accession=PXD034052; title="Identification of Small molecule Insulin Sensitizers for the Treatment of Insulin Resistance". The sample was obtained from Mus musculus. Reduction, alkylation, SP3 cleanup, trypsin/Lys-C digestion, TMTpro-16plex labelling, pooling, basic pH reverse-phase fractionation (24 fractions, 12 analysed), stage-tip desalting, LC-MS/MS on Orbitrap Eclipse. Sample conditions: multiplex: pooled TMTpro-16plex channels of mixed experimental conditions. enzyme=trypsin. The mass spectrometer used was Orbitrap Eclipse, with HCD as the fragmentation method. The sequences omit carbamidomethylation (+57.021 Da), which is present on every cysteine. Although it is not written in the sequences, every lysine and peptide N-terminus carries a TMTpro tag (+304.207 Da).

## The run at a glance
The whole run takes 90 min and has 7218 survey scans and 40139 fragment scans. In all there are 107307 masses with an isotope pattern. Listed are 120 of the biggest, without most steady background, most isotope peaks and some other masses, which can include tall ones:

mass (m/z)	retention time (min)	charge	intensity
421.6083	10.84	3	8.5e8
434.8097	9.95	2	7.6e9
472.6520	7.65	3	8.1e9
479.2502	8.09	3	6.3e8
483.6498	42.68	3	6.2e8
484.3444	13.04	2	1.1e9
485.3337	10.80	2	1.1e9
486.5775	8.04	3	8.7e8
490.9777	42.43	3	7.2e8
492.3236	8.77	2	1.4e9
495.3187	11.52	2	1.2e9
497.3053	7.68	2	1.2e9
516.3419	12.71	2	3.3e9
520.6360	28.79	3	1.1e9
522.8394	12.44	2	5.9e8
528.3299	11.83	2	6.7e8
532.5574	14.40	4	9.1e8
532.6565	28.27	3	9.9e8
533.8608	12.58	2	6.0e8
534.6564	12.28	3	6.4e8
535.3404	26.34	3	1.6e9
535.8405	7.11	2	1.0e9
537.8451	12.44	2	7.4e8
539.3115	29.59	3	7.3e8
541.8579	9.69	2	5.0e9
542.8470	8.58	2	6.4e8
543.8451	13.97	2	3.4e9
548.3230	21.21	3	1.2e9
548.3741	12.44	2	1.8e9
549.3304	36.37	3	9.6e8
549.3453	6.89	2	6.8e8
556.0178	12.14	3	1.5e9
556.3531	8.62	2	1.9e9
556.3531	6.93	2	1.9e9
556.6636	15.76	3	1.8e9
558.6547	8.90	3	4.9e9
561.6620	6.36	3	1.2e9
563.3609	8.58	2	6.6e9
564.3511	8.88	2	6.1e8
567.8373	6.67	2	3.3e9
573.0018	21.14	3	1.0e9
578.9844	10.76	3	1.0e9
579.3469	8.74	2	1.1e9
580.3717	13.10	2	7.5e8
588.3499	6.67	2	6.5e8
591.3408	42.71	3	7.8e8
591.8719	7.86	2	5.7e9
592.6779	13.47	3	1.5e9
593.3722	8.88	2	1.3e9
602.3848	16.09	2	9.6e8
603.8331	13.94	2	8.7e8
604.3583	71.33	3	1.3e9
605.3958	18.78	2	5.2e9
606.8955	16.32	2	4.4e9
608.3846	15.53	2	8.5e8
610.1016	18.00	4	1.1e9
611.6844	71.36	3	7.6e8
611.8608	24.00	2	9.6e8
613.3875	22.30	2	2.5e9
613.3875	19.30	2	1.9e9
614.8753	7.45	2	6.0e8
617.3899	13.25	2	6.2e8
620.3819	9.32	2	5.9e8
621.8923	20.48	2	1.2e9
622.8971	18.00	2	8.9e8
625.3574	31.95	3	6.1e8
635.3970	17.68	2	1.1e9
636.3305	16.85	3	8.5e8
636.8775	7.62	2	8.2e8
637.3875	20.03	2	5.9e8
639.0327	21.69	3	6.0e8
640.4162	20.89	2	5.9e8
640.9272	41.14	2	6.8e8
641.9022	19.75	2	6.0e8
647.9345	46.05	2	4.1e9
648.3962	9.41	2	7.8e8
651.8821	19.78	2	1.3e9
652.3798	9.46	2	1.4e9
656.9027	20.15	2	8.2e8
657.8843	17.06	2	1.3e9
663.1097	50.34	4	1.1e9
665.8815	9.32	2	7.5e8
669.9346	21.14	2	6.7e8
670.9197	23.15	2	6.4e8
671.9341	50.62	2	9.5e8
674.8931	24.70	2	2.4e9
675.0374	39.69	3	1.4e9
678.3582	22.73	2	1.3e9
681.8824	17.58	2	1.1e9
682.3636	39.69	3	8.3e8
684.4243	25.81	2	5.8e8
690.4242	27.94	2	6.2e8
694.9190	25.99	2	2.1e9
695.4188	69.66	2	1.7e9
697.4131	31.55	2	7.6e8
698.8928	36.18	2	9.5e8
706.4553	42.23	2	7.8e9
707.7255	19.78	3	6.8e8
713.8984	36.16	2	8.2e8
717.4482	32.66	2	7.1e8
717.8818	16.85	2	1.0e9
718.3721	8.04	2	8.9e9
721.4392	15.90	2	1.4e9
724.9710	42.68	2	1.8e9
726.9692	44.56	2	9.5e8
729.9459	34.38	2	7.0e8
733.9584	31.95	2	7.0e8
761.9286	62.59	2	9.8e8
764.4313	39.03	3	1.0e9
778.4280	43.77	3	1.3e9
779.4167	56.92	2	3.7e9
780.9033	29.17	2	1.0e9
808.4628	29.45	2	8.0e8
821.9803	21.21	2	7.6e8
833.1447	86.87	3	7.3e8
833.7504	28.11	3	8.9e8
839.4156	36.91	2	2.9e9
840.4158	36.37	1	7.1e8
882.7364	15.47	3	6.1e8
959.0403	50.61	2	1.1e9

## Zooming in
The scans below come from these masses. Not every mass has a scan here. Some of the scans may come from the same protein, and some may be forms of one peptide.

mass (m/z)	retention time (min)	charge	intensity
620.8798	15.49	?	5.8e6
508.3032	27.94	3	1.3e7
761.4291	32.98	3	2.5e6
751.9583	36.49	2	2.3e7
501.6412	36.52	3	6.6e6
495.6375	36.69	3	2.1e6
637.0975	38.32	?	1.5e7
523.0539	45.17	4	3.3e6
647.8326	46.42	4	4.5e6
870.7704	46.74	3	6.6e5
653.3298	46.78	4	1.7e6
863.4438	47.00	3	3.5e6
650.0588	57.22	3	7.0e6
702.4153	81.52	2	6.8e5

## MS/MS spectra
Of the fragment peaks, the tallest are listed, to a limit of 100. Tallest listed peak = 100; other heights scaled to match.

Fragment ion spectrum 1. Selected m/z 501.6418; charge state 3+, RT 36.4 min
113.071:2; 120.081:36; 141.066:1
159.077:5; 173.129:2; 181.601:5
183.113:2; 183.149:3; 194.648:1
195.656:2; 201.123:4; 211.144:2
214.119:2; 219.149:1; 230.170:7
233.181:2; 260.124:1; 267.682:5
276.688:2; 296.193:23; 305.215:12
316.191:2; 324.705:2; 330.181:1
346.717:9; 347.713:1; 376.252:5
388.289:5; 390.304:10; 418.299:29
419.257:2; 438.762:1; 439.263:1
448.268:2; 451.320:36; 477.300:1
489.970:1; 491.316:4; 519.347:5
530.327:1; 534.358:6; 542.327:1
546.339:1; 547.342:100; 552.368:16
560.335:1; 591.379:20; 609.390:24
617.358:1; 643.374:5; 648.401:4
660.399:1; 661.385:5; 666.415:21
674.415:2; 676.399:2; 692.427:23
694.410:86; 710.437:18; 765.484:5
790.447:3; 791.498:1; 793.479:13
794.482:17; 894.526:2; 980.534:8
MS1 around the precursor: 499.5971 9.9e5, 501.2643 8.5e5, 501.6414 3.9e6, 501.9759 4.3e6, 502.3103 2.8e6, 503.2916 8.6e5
Marked peaks: {"F immonium": 120.081, "int TG-H2O": 141.066, "int TG": 159.077, "int VT-CO": 173.129, "int VT-H2O": 183.113, "int VT": 201.123, "int TGT": 260.124, "y(2)-H2O++": 267.682, "y(2)++": 276.688, "y(3)-H2O++": 296.193, "cleaved tag": 305.215, "y(4)-H2O++": 346.717, "a(1)": 390.304, "b(1)": 418.299, "y(1)": 451.320, "a(2)": 519.347, "y(2)-H2O": 534.358, "b(2)": 547.342, "y(2)": 552.368, "y(3)-H2O": 591.379, "y(3)": 609.390, "a(3)": 666.415, "b(3)-H2O": 676.399, "y(4)-H2O": 692.427, "b(3)": 694.410, "y(4)": 710.437, "a(4)": 765.484, "y(5)-H2O": 791.498, "b(4)": 793.479, "b(5)": 894.526}
Sequence: IEFVTGTK
Estimated confidence: 99%

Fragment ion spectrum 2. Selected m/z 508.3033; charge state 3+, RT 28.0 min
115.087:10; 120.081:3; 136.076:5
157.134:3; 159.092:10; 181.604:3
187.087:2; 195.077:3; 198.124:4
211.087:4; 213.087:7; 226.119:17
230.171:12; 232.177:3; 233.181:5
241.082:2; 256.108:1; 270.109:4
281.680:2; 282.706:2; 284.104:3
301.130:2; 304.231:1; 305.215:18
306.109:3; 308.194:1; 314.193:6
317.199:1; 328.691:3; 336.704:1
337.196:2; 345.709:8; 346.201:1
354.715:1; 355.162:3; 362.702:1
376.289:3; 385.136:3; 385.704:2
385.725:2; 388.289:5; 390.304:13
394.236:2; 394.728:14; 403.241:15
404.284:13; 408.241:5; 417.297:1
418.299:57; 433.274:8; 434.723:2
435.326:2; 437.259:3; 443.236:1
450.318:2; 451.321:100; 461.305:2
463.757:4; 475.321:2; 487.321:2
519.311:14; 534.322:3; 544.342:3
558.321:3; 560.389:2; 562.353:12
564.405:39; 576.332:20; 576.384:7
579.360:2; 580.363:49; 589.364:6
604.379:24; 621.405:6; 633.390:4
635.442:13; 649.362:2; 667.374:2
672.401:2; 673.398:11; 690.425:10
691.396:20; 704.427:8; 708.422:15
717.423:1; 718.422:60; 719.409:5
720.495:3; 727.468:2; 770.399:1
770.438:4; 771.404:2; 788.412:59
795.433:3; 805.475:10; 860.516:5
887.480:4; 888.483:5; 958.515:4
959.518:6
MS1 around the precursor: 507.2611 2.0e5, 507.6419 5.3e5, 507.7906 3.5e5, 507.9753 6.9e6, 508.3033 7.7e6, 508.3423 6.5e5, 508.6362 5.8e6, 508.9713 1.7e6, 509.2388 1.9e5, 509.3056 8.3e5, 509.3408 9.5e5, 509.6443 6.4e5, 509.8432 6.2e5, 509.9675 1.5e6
Marked peaks: {"W immonium": 159.092, "int PQ-CO": 198.124, "int PQ": 226.119, "y(2)-H2O++": 281.680, "int WN": 301.130, "cleaved tag": 305.215, "y(3)-H2O++": 345.709, "y(3)-NH3++": 346.201, "y(3)++": 354.715, "int PQE": 355.162, "a(1)": 390.304, "y(4)-H2O++": 394.236, "y(4)-NH3++": 394.728, "y(4)++": 403.241, "b(1)": 418.299, "y(1)": 451.321, "y(2)-H2O": 562.353, "a(2)": 576.384, "y(2)": 580.363, "b(2)": 604.379, "a(3)": 690.425, "y(3)-NH3": 691.396, "y(3)": 708.422, "b(3)": 718.422, "y(4)": 805.475}
Sequence: LWNPQEK
Estimated confidence: 95%
Probable second peptide in the scan: VDGPDVALK (3+), giving b(2) 519.311, y(2) 564.405, b(3) 576.332, y(3) 635.442, b(5) 788.412, b(6) 887.480, b(7) 958.515

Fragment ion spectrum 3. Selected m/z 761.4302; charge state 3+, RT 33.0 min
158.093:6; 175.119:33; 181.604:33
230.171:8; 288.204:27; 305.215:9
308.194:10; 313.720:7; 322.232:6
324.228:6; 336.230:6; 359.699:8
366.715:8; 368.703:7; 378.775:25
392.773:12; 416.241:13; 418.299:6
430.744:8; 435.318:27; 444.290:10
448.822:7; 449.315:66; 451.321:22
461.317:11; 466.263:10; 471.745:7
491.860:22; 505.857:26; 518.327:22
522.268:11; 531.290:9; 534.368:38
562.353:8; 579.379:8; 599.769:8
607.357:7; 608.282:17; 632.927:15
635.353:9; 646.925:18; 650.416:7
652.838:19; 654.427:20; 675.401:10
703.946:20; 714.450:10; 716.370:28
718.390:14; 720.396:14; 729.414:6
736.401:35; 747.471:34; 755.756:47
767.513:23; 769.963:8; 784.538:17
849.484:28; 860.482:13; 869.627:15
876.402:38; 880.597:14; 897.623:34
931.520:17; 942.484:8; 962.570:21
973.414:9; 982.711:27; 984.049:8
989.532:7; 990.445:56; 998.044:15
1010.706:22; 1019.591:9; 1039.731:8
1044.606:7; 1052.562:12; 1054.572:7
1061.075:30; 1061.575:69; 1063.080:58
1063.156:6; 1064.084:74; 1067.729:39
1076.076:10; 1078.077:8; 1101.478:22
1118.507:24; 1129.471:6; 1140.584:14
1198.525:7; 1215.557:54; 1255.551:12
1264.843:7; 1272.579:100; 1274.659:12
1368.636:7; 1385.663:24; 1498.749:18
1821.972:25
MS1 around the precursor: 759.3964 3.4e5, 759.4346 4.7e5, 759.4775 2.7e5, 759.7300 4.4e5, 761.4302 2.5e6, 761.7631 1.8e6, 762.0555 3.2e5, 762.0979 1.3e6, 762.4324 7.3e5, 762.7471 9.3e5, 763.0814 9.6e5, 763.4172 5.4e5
Marked peaks: {"y(1)-NH3": 158.093, "y(1)": 175.119, "y(2)": 288.204, "cleaved tag": 305.215, "int PII": 324.228, "b(3)++": 336.230, "b(4)++": 392.773, "b(5)++": 449.315, "b(1)": 461.317, "b(6)++": 505.857, "y(4)": 531.290, "b(7)++": 534.368, "y(10)-NH3++": 599.769, "y(10)++": 608.282, "b(9)++": 646.925, "b(3)-NH3": 654.427, "b(10)++": 703.946, "y(6)": 716.370, "precursor-NH3+++": 755.756, "b(4)-NH3": 767.513, "b(4)": 784.538, "a(5)": 869.627, "y(7)": 876.402, "b(5)-NH3": 880.597, "b(5)": 897.623, "y(8)-NH3": 973.414, "a(6)": 982.711, "b(15)-NH3++": 989.532, "y(8)": 990.445, "b(15)++": 998.044, "b(6)": 1010.706, "a(7)": 1039.731, "b(7)": 1067.729, "y(9)-NH3": 1101.478, "y(9)": 1118.507, "y(10)-NH3": 1198.525, "y(10)": 1215.557, "y(11)-NH3": 1255.551, "y(11)": 1272.579, "y(12)-NH3": 1368.636, "y(12)": 1385.663, "y(13)": 1498.749, "y(16)": 1821.972}
Sequence: RPIILIGPQNCGQNELR
Estimated confidence: 99%

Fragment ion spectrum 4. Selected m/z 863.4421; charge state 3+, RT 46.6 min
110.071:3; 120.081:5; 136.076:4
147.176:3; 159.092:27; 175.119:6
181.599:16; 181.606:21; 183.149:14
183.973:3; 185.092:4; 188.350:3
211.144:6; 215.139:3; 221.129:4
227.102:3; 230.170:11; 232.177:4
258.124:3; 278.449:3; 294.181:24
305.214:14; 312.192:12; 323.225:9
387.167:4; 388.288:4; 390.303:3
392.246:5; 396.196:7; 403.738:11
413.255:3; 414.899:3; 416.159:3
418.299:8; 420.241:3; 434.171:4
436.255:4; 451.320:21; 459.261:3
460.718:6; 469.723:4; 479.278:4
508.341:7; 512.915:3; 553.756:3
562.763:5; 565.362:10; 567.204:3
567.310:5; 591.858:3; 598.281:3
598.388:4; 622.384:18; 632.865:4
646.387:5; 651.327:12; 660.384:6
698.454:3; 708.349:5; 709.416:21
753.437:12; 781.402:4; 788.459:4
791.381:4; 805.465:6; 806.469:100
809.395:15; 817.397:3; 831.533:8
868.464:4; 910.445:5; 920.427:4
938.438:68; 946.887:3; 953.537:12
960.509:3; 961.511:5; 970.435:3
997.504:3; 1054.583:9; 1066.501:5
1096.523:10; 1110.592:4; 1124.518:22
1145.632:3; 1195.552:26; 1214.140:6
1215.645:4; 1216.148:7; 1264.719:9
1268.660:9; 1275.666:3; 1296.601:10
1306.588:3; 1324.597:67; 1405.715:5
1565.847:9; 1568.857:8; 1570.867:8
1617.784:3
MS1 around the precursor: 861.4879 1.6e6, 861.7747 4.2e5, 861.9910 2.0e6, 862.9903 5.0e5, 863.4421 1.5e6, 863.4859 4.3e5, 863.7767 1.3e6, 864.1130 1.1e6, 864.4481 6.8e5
Marked peaks: {"F immonium": 120.081, "W immonium": 159.092, "int PI-CO": 183.149, "int PS": 185.092, "int PI": 211.144, "int IT": 215.139, "int EP": 227.102, "int WA": 258.124, "int PIT-H2O": 294.181, "cleaved tag": 305.214, "int PIT": 312.192, "int EWA": 387.167, "b(1)": 392.246, "y(6)++": 403.738, "y(1)": 451.320, "int PITF": 459.261, "b(2)": 479.278, "y(2)": 508.341, "y(3)": 565.362, "y(4)": 622.384, "y(10)++": 632.865, "b(4)": 651.327, "b(5)": 708.349, "y(5)": 709.416, "a(6)": 781.402, "y(6)-H2O": 788.459, "b(6)-H2O": 791.381, "y(6)": 806.469, "b(6)": 809.395, "a(7)": 910.445, "b(7)-H2O": 920.427, "b(7)": 938.438, "y(7)": 953.537, "y(8)": 1054.583, "a(8)": 1096.523, "b(8)": 1124.518, "b(9)": 1195.552, "y(10)": 1264.719, "a(10)": 1296.601, "b(10)-H2O": 1306.588, "b(10)": 1324.597, "b(13)-H2O": 1617.784}
Sequence: SSGDGTEWAEPITFPSGGGK
Estimated confidence: 99%

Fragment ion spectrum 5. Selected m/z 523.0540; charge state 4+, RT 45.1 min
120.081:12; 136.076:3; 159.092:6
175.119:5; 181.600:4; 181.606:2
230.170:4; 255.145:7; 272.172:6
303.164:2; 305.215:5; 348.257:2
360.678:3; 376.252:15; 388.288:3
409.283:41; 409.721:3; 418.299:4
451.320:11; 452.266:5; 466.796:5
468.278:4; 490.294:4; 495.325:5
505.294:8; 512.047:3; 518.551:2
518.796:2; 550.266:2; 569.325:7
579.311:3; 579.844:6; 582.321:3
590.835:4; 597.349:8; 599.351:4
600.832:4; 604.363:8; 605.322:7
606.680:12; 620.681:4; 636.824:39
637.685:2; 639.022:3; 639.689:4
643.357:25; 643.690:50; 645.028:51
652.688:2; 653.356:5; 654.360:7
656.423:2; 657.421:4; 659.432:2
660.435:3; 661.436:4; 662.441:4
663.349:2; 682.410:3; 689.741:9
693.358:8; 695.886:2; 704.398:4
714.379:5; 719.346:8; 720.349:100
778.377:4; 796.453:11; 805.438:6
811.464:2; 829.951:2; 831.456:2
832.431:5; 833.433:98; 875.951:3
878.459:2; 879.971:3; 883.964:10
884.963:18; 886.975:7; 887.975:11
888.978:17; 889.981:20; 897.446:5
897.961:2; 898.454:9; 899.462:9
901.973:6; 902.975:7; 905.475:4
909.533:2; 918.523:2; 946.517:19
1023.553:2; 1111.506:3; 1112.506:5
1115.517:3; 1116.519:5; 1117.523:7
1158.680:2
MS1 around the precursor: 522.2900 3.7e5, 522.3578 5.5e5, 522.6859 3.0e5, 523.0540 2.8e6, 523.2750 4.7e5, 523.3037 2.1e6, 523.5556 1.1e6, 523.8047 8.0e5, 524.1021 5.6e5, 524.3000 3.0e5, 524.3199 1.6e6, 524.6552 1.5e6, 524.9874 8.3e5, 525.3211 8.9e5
Marked peaks: {"Y immonium": 136.076, "y(1)": 175.119, "y(2)-NH3": 255.145, "y(2)": 272.172, "cleaved tag": 305.215, "y(4)++": 409.283, "y(5)++": 466.796, "b(1)": 468.278, "precursor-H2O++++": 518.551, "precursor-NH3++++": 518.796, "b(2)": 569.325, "y(7)-NH3++": 582.321, "y(7)++": 590.835, "b(3)": 682.410, "y(9)-NH3++": 695.886, "y(9)++": 704.398, "b(4)": 796.453, "y(11)++": 811.464, "b(5)": 909.533}
Sequence: YTINIPEDLKPR plus a sodium ion in place of a proton (+21.982 Da), site not determined
Estimated confidence: 40%

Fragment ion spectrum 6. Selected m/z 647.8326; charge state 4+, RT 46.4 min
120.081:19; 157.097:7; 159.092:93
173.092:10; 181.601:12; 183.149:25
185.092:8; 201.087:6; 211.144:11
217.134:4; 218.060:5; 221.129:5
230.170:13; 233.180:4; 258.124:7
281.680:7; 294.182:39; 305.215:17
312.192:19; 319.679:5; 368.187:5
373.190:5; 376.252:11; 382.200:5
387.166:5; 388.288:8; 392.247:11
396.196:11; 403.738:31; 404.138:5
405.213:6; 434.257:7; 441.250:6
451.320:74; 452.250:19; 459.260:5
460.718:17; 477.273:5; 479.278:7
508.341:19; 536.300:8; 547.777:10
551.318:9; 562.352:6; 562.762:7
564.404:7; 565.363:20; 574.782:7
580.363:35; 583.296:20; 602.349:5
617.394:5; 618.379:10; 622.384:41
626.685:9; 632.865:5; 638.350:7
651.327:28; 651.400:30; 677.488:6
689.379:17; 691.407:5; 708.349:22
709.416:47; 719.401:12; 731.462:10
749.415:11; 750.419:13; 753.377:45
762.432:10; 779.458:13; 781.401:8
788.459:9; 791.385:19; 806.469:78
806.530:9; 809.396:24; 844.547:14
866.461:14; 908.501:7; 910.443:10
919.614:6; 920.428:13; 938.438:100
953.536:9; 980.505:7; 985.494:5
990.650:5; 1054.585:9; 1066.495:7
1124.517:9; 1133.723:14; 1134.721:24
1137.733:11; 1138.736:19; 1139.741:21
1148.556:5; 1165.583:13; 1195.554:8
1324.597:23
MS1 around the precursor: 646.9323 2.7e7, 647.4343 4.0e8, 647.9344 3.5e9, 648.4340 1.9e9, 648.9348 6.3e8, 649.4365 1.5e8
Same neutral mass as scan 4, in a different charge state and at about the same time. Shared peaks include that scan's y(3), y(4), y(5), y(6), y(6)++, y(7), y(8) and y(10)++.
Marked peaks: {"F immonium": 120.081, "int PS-CO": 157.097, "W immonium": 159.092, "int AE-CO": 173.092, "int PI-CO": 183.149, "int PS": 185.092, "int AE": 201.087, "int PI": 211.144, "int WA": 258.124, "int PIT-H2O": 294.182, "cleaved tag": 305.215, "int PIT": 312.192, "int EWA": 387.166, "b(1)": 392.247, "y(6)++": 403.738, "y(1)": 451.320, "int PITF": 459.260, "y(7)++": 477.273, "b(2)": 479.278, "y(2)": 508.341, "b(3)": 536.300, "y(3)": 565.363, "y(4)": 622.384, "y(10)++": 632.865, "b(4)": 651.327, "y(5)-H2O": 691.407, "b(5)": 708.349, "y(5)": 709.416, "a(6)": 781.401, "y(6)-H2O": 788.459, "b(6)-H2O": 791.385, "y(6)": 806.469, "b(6)": 809.396, "a(7)": 910.443, "b(7)-H2O": 920.428, "b(7)": 938.438, "y(7)": 953.536, "y(8)": 1054.585, "b(8)": 1124.517, "b(9)": 1195.554, "b(10)": 1324.597}
Sequence: SSGDGTEWAEPITFPSGGGK
Estimated confidence: 99%

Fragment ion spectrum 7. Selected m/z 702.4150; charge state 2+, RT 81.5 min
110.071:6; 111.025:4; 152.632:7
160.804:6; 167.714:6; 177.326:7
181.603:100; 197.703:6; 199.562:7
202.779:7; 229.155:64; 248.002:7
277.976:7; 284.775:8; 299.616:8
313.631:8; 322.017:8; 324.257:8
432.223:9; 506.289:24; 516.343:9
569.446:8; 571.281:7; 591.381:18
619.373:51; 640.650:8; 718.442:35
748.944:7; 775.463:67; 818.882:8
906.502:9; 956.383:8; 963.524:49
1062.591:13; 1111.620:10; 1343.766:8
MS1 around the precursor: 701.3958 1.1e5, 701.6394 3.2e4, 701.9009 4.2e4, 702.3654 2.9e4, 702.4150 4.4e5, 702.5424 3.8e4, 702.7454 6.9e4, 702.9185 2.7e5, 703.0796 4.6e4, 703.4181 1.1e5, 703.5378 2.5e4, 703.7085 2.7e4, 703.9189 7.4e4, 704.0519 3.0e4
Marked peaks: {"y(2)": 229.155, "b(2)": 506.289, "a(3)": 591.381, "b(3)": 619.373, "b(4)": 718.442, "b(5)": 775.463, "b(6)": 906.502, "b(7)": 963.524, "b(8)": 1062.591}
Sequence: SNLVGMGVIPL
Estimated confidence: 99%

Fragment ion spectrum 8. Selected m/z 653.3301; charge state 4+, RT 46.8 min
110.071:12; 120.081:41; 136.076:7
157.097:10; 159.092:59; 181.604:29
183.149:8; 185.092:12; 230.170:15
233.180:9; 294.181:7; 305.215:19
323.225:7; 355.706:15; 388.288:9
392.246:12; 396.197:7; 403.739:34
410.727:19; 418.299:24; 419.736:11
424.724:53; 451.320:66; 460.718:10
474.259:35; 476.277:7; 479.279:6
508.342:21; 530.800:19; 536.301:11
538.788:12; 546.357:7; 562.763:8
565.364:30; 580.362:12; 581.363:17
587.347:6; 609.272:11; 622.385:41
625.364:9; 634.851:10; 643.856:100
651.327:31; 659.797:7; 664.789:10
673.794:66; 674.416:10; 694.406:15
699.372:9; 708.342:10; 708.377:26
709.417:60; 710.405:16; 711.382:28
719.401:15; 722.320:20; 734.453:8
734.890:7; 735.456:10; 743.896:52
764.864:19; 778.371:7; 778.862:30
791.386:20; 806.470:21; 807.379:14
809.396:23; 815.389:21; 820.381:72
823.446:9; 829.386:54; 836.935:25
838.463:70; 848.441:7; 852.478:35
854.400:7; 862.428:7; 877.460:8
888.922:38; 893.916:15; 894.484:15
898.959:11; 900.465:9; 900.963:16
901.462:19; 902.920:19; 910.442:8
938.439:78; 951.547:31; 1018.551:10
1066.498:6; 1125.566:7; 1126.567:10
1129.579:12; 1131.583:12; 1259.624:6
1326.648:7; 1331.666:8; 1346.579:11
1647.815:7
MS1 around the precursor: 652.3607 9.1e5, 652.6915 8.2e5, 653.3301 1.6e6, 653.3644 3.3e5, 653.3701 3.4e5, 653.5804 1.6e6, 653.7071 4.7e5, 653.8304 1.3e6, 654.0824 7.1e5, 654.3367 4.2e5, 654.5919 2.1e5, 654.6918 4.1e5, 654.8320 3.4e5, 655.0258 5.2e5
Against scan 4, the neutral mass is about 21.99 Da heavier. Shared peaks include that scan's b(7), y(1), y(2), y(3), y(4), y(5), y(6) and y(6)++. Moved by the same mass: that scan's b(10) to 1346.579.
Marked peaks: {"F immonium": 120.081, "W immonium": 159.092, "cleaved tag": 305.215, "b(1)": 392.246, "y(6)++": 403.739, "y(1)": 451.320, "b(2)": 479.279, "y(2)": 508.342, "b(3)": 536.301, "y(3)": 565.364, "y(4)": 622.385, "b(4)": 651.327, "y(11)-H2O++": 699.372, "b(5)": 708.342, "y(11)++": 708.377, "y(5)": 709.417, "y(12)-H2O++": 734.890, "y(12)++": 743.896, "b(6)-H2O": 791.386, "y(6)": 806.470, "b(6)": 809.396, "y(13)++": 836.935, "y(14)++": 901.462, "a(7)": 910.442, "b(7)": 938.439, "b(10)": 1346.579}
Sequence: SSGDGTEWAEPITFPSGGGK with a sodium ion in place of a proton (+21.982 Da); the site is not settled
Estimated confidence: 90%

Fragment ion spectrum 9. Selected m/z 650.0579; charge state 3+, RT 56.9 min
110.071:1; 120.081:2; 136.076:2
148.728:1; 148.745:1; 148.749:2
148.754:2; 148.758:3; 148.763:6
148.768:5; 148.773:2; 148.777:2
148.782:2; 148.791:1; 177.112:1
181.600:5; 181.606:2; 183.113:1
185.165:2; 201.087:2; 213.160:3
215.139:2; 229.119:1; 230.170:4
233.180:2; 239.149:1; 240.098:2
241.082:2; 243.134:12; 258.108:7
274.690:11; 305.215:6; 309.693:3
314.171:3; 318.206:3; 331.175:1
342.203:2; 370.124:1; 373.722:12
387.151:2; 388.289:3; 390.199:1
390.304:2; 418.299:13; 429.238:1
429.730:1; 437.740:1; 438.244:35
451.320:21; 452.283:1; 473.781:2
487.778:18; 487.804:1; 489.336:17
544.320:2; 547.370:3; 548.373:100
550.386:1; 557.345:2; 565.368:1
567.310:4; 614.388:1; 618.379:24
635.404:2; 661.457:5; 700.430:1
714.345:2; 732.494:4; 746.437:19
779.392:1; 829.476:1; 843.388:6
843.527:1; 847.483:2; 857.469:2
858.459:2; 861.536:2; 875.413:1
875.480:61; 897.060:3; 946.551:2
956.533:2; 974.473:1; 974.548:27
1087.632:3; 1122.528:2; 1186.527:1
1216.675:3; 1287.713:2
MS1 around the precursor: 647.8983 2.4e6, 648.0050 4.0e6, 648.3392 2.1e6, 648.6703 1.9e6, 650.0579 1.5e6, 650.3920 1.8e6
Marked peaks: {"int VL-CO": 185.165, "int AE": 201.087, "int VL": 213.160, "int LE-CO": 215.139, "int EV": 229.119, "int EQ-H2O": 240.098, "int LE": 243.134, "int EQ": 258.108, "y(2)++": 274.690, "cleaved tag": 305.215, "int LEA": 314.171, "int EVL": 342.203, "int EQE": 387.151, "a(1)": 390.304, "b(1)": 418.299, "y(1)": 451.320, "b(2)": 489.336, "y(2)": 548.373, "b(3)": 618.379, "y(3)": 661.457, "y(4)": 732.494, "b(4)": 746.437, "y(5)-H2O": 843.527, "a(5)": 847.483, "b(5)-H2O": 857.469, "b(5)-NH3": 858.459, "y(5)": 861.536, "b(5)": 875.480, "a(6)": 946.551, "b(6)-H2O": 956.533, "b(6)": 974.548, "b(7)": 1087.632, "b(8)": 1216.675, "b(9)": 1287.713}
Sequence: IAEQEVLEALPK
Estimated confidence: 99%

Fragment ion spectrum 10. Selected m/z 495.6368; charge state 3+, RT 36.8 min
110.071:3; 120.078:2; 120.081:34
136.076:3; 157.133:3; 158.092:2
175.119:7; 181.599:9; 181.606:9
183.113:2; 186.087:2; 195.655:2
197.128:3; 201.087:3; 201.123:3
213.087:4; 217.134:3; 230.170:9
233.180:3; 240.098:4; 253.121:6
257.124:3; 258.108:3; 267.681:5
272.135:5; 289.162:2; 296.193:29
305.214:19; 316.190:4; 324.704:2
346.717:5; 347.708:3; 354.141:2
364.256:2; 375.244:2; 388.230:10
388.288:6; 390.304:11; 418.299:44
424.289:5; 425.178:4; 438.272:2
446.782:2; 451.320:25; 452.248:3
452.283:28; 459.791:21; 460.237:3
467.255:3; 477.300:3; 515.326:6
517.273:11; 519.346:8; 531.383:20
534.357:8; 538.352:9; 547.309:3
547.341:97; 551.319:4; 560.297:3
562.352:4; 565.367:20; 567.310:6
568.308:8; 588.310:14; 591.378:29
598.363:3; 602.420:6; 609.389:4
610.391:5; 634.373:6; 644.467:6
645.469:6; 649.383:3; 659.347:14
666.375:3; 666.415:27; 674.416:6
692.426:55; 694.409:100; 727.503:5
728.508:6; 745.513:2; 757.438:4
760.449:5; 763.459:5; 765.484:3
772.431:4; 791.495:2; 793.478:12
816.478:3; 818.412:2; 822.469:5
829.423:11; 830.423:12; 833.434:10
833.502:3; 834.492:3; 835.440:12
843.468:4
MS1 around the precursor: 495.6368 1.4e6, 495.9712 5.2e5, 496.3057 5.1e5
Relative to scan 1, this peptide measures about 18.01 Da lighter. Recurring here: that scan's b(1), b(2), b(3), b(4) and y(1). Shifted by that mass, divided by the ion's charge: scan 1's y(2) to 534.357, y(2)++ to 267.681, y(3) to 591.378, y(4) to 692.426.
Marked peaks: {"F immonium": 120.081, "int VT-H2O": 183.113, "int VT": 201.123, "y(2)++": 267.681, "y(3)++": 296.193, "cleaved tag": 305.214, "y(4)++": 346.717, "a(1)": 390.304, "b(1)": 418.299, "y(1)": 451.320, "a(2)": 519.346, "y(2)": 534.357, "b(2)": 547.341, "y(3)": 591.378, "a(3)": 666.415, "y(4)-H2O": 674.416, "y(4)": 692.426, "b(3)": 694.409, "a(4)": 765.484, "y(5)": 791.495, "b(4)": 793.478}
Sequence: IEFVTGT[-18.0106]K
Estimated confidence: 85%
Not ruled out: IEFVT[-18.0106]GTK - 5%

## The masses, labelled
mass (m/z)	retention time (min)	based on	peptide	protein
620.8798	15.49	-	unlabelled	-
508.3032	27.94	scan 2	LWNPQEK	Strn3
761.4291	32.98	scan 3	RPIILIGPQNCGQNELR	Pals1
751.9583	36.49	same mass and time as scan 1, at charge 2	IEFVTGTK	Sap30bp
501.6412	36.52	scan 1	IEFVTGTK	Sap30bp
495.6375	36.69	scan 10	IEFVTGT[-18.0106]K (site uncertain)	Sap30bp
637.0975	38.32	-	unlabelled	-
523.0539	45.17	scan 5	YTINIPEDLKPR, carrying a sodium ion in place of a proton (+21.982 Da) at an undetermined site (only a guess)	Aco1, if the peptide is right
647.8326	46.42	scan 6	SSGDGTEWAEPITFPSGGGK	a variant or close relative of Strn3
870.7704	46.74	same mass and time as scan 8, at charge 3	SSGDGTEWAEPITFPSGGGK with a sodium ion in place of a proton (+21.982 Da); the site is not settled	a variant or close relative of Strn3
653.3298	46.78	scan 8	SSGDGTEWAEPITFPSGGGK + a sodium ion in place of a proton (+21.982 Da) (site open)	a variant or close relative of Strn3
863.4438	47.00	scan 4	SSGDGTEWAEPITFPSGGGK	a variant or close relative of Strn3
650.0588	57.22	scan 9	IAEQEVLEALPK	Nceh1
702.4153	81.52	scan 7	SNLVGMGVIPL	Aco1

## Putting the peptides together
- Scans 2, 4, 6 and 8: 2 peptides of Striatin-3 (Strn3, Q9ERG2) or of its close relatives.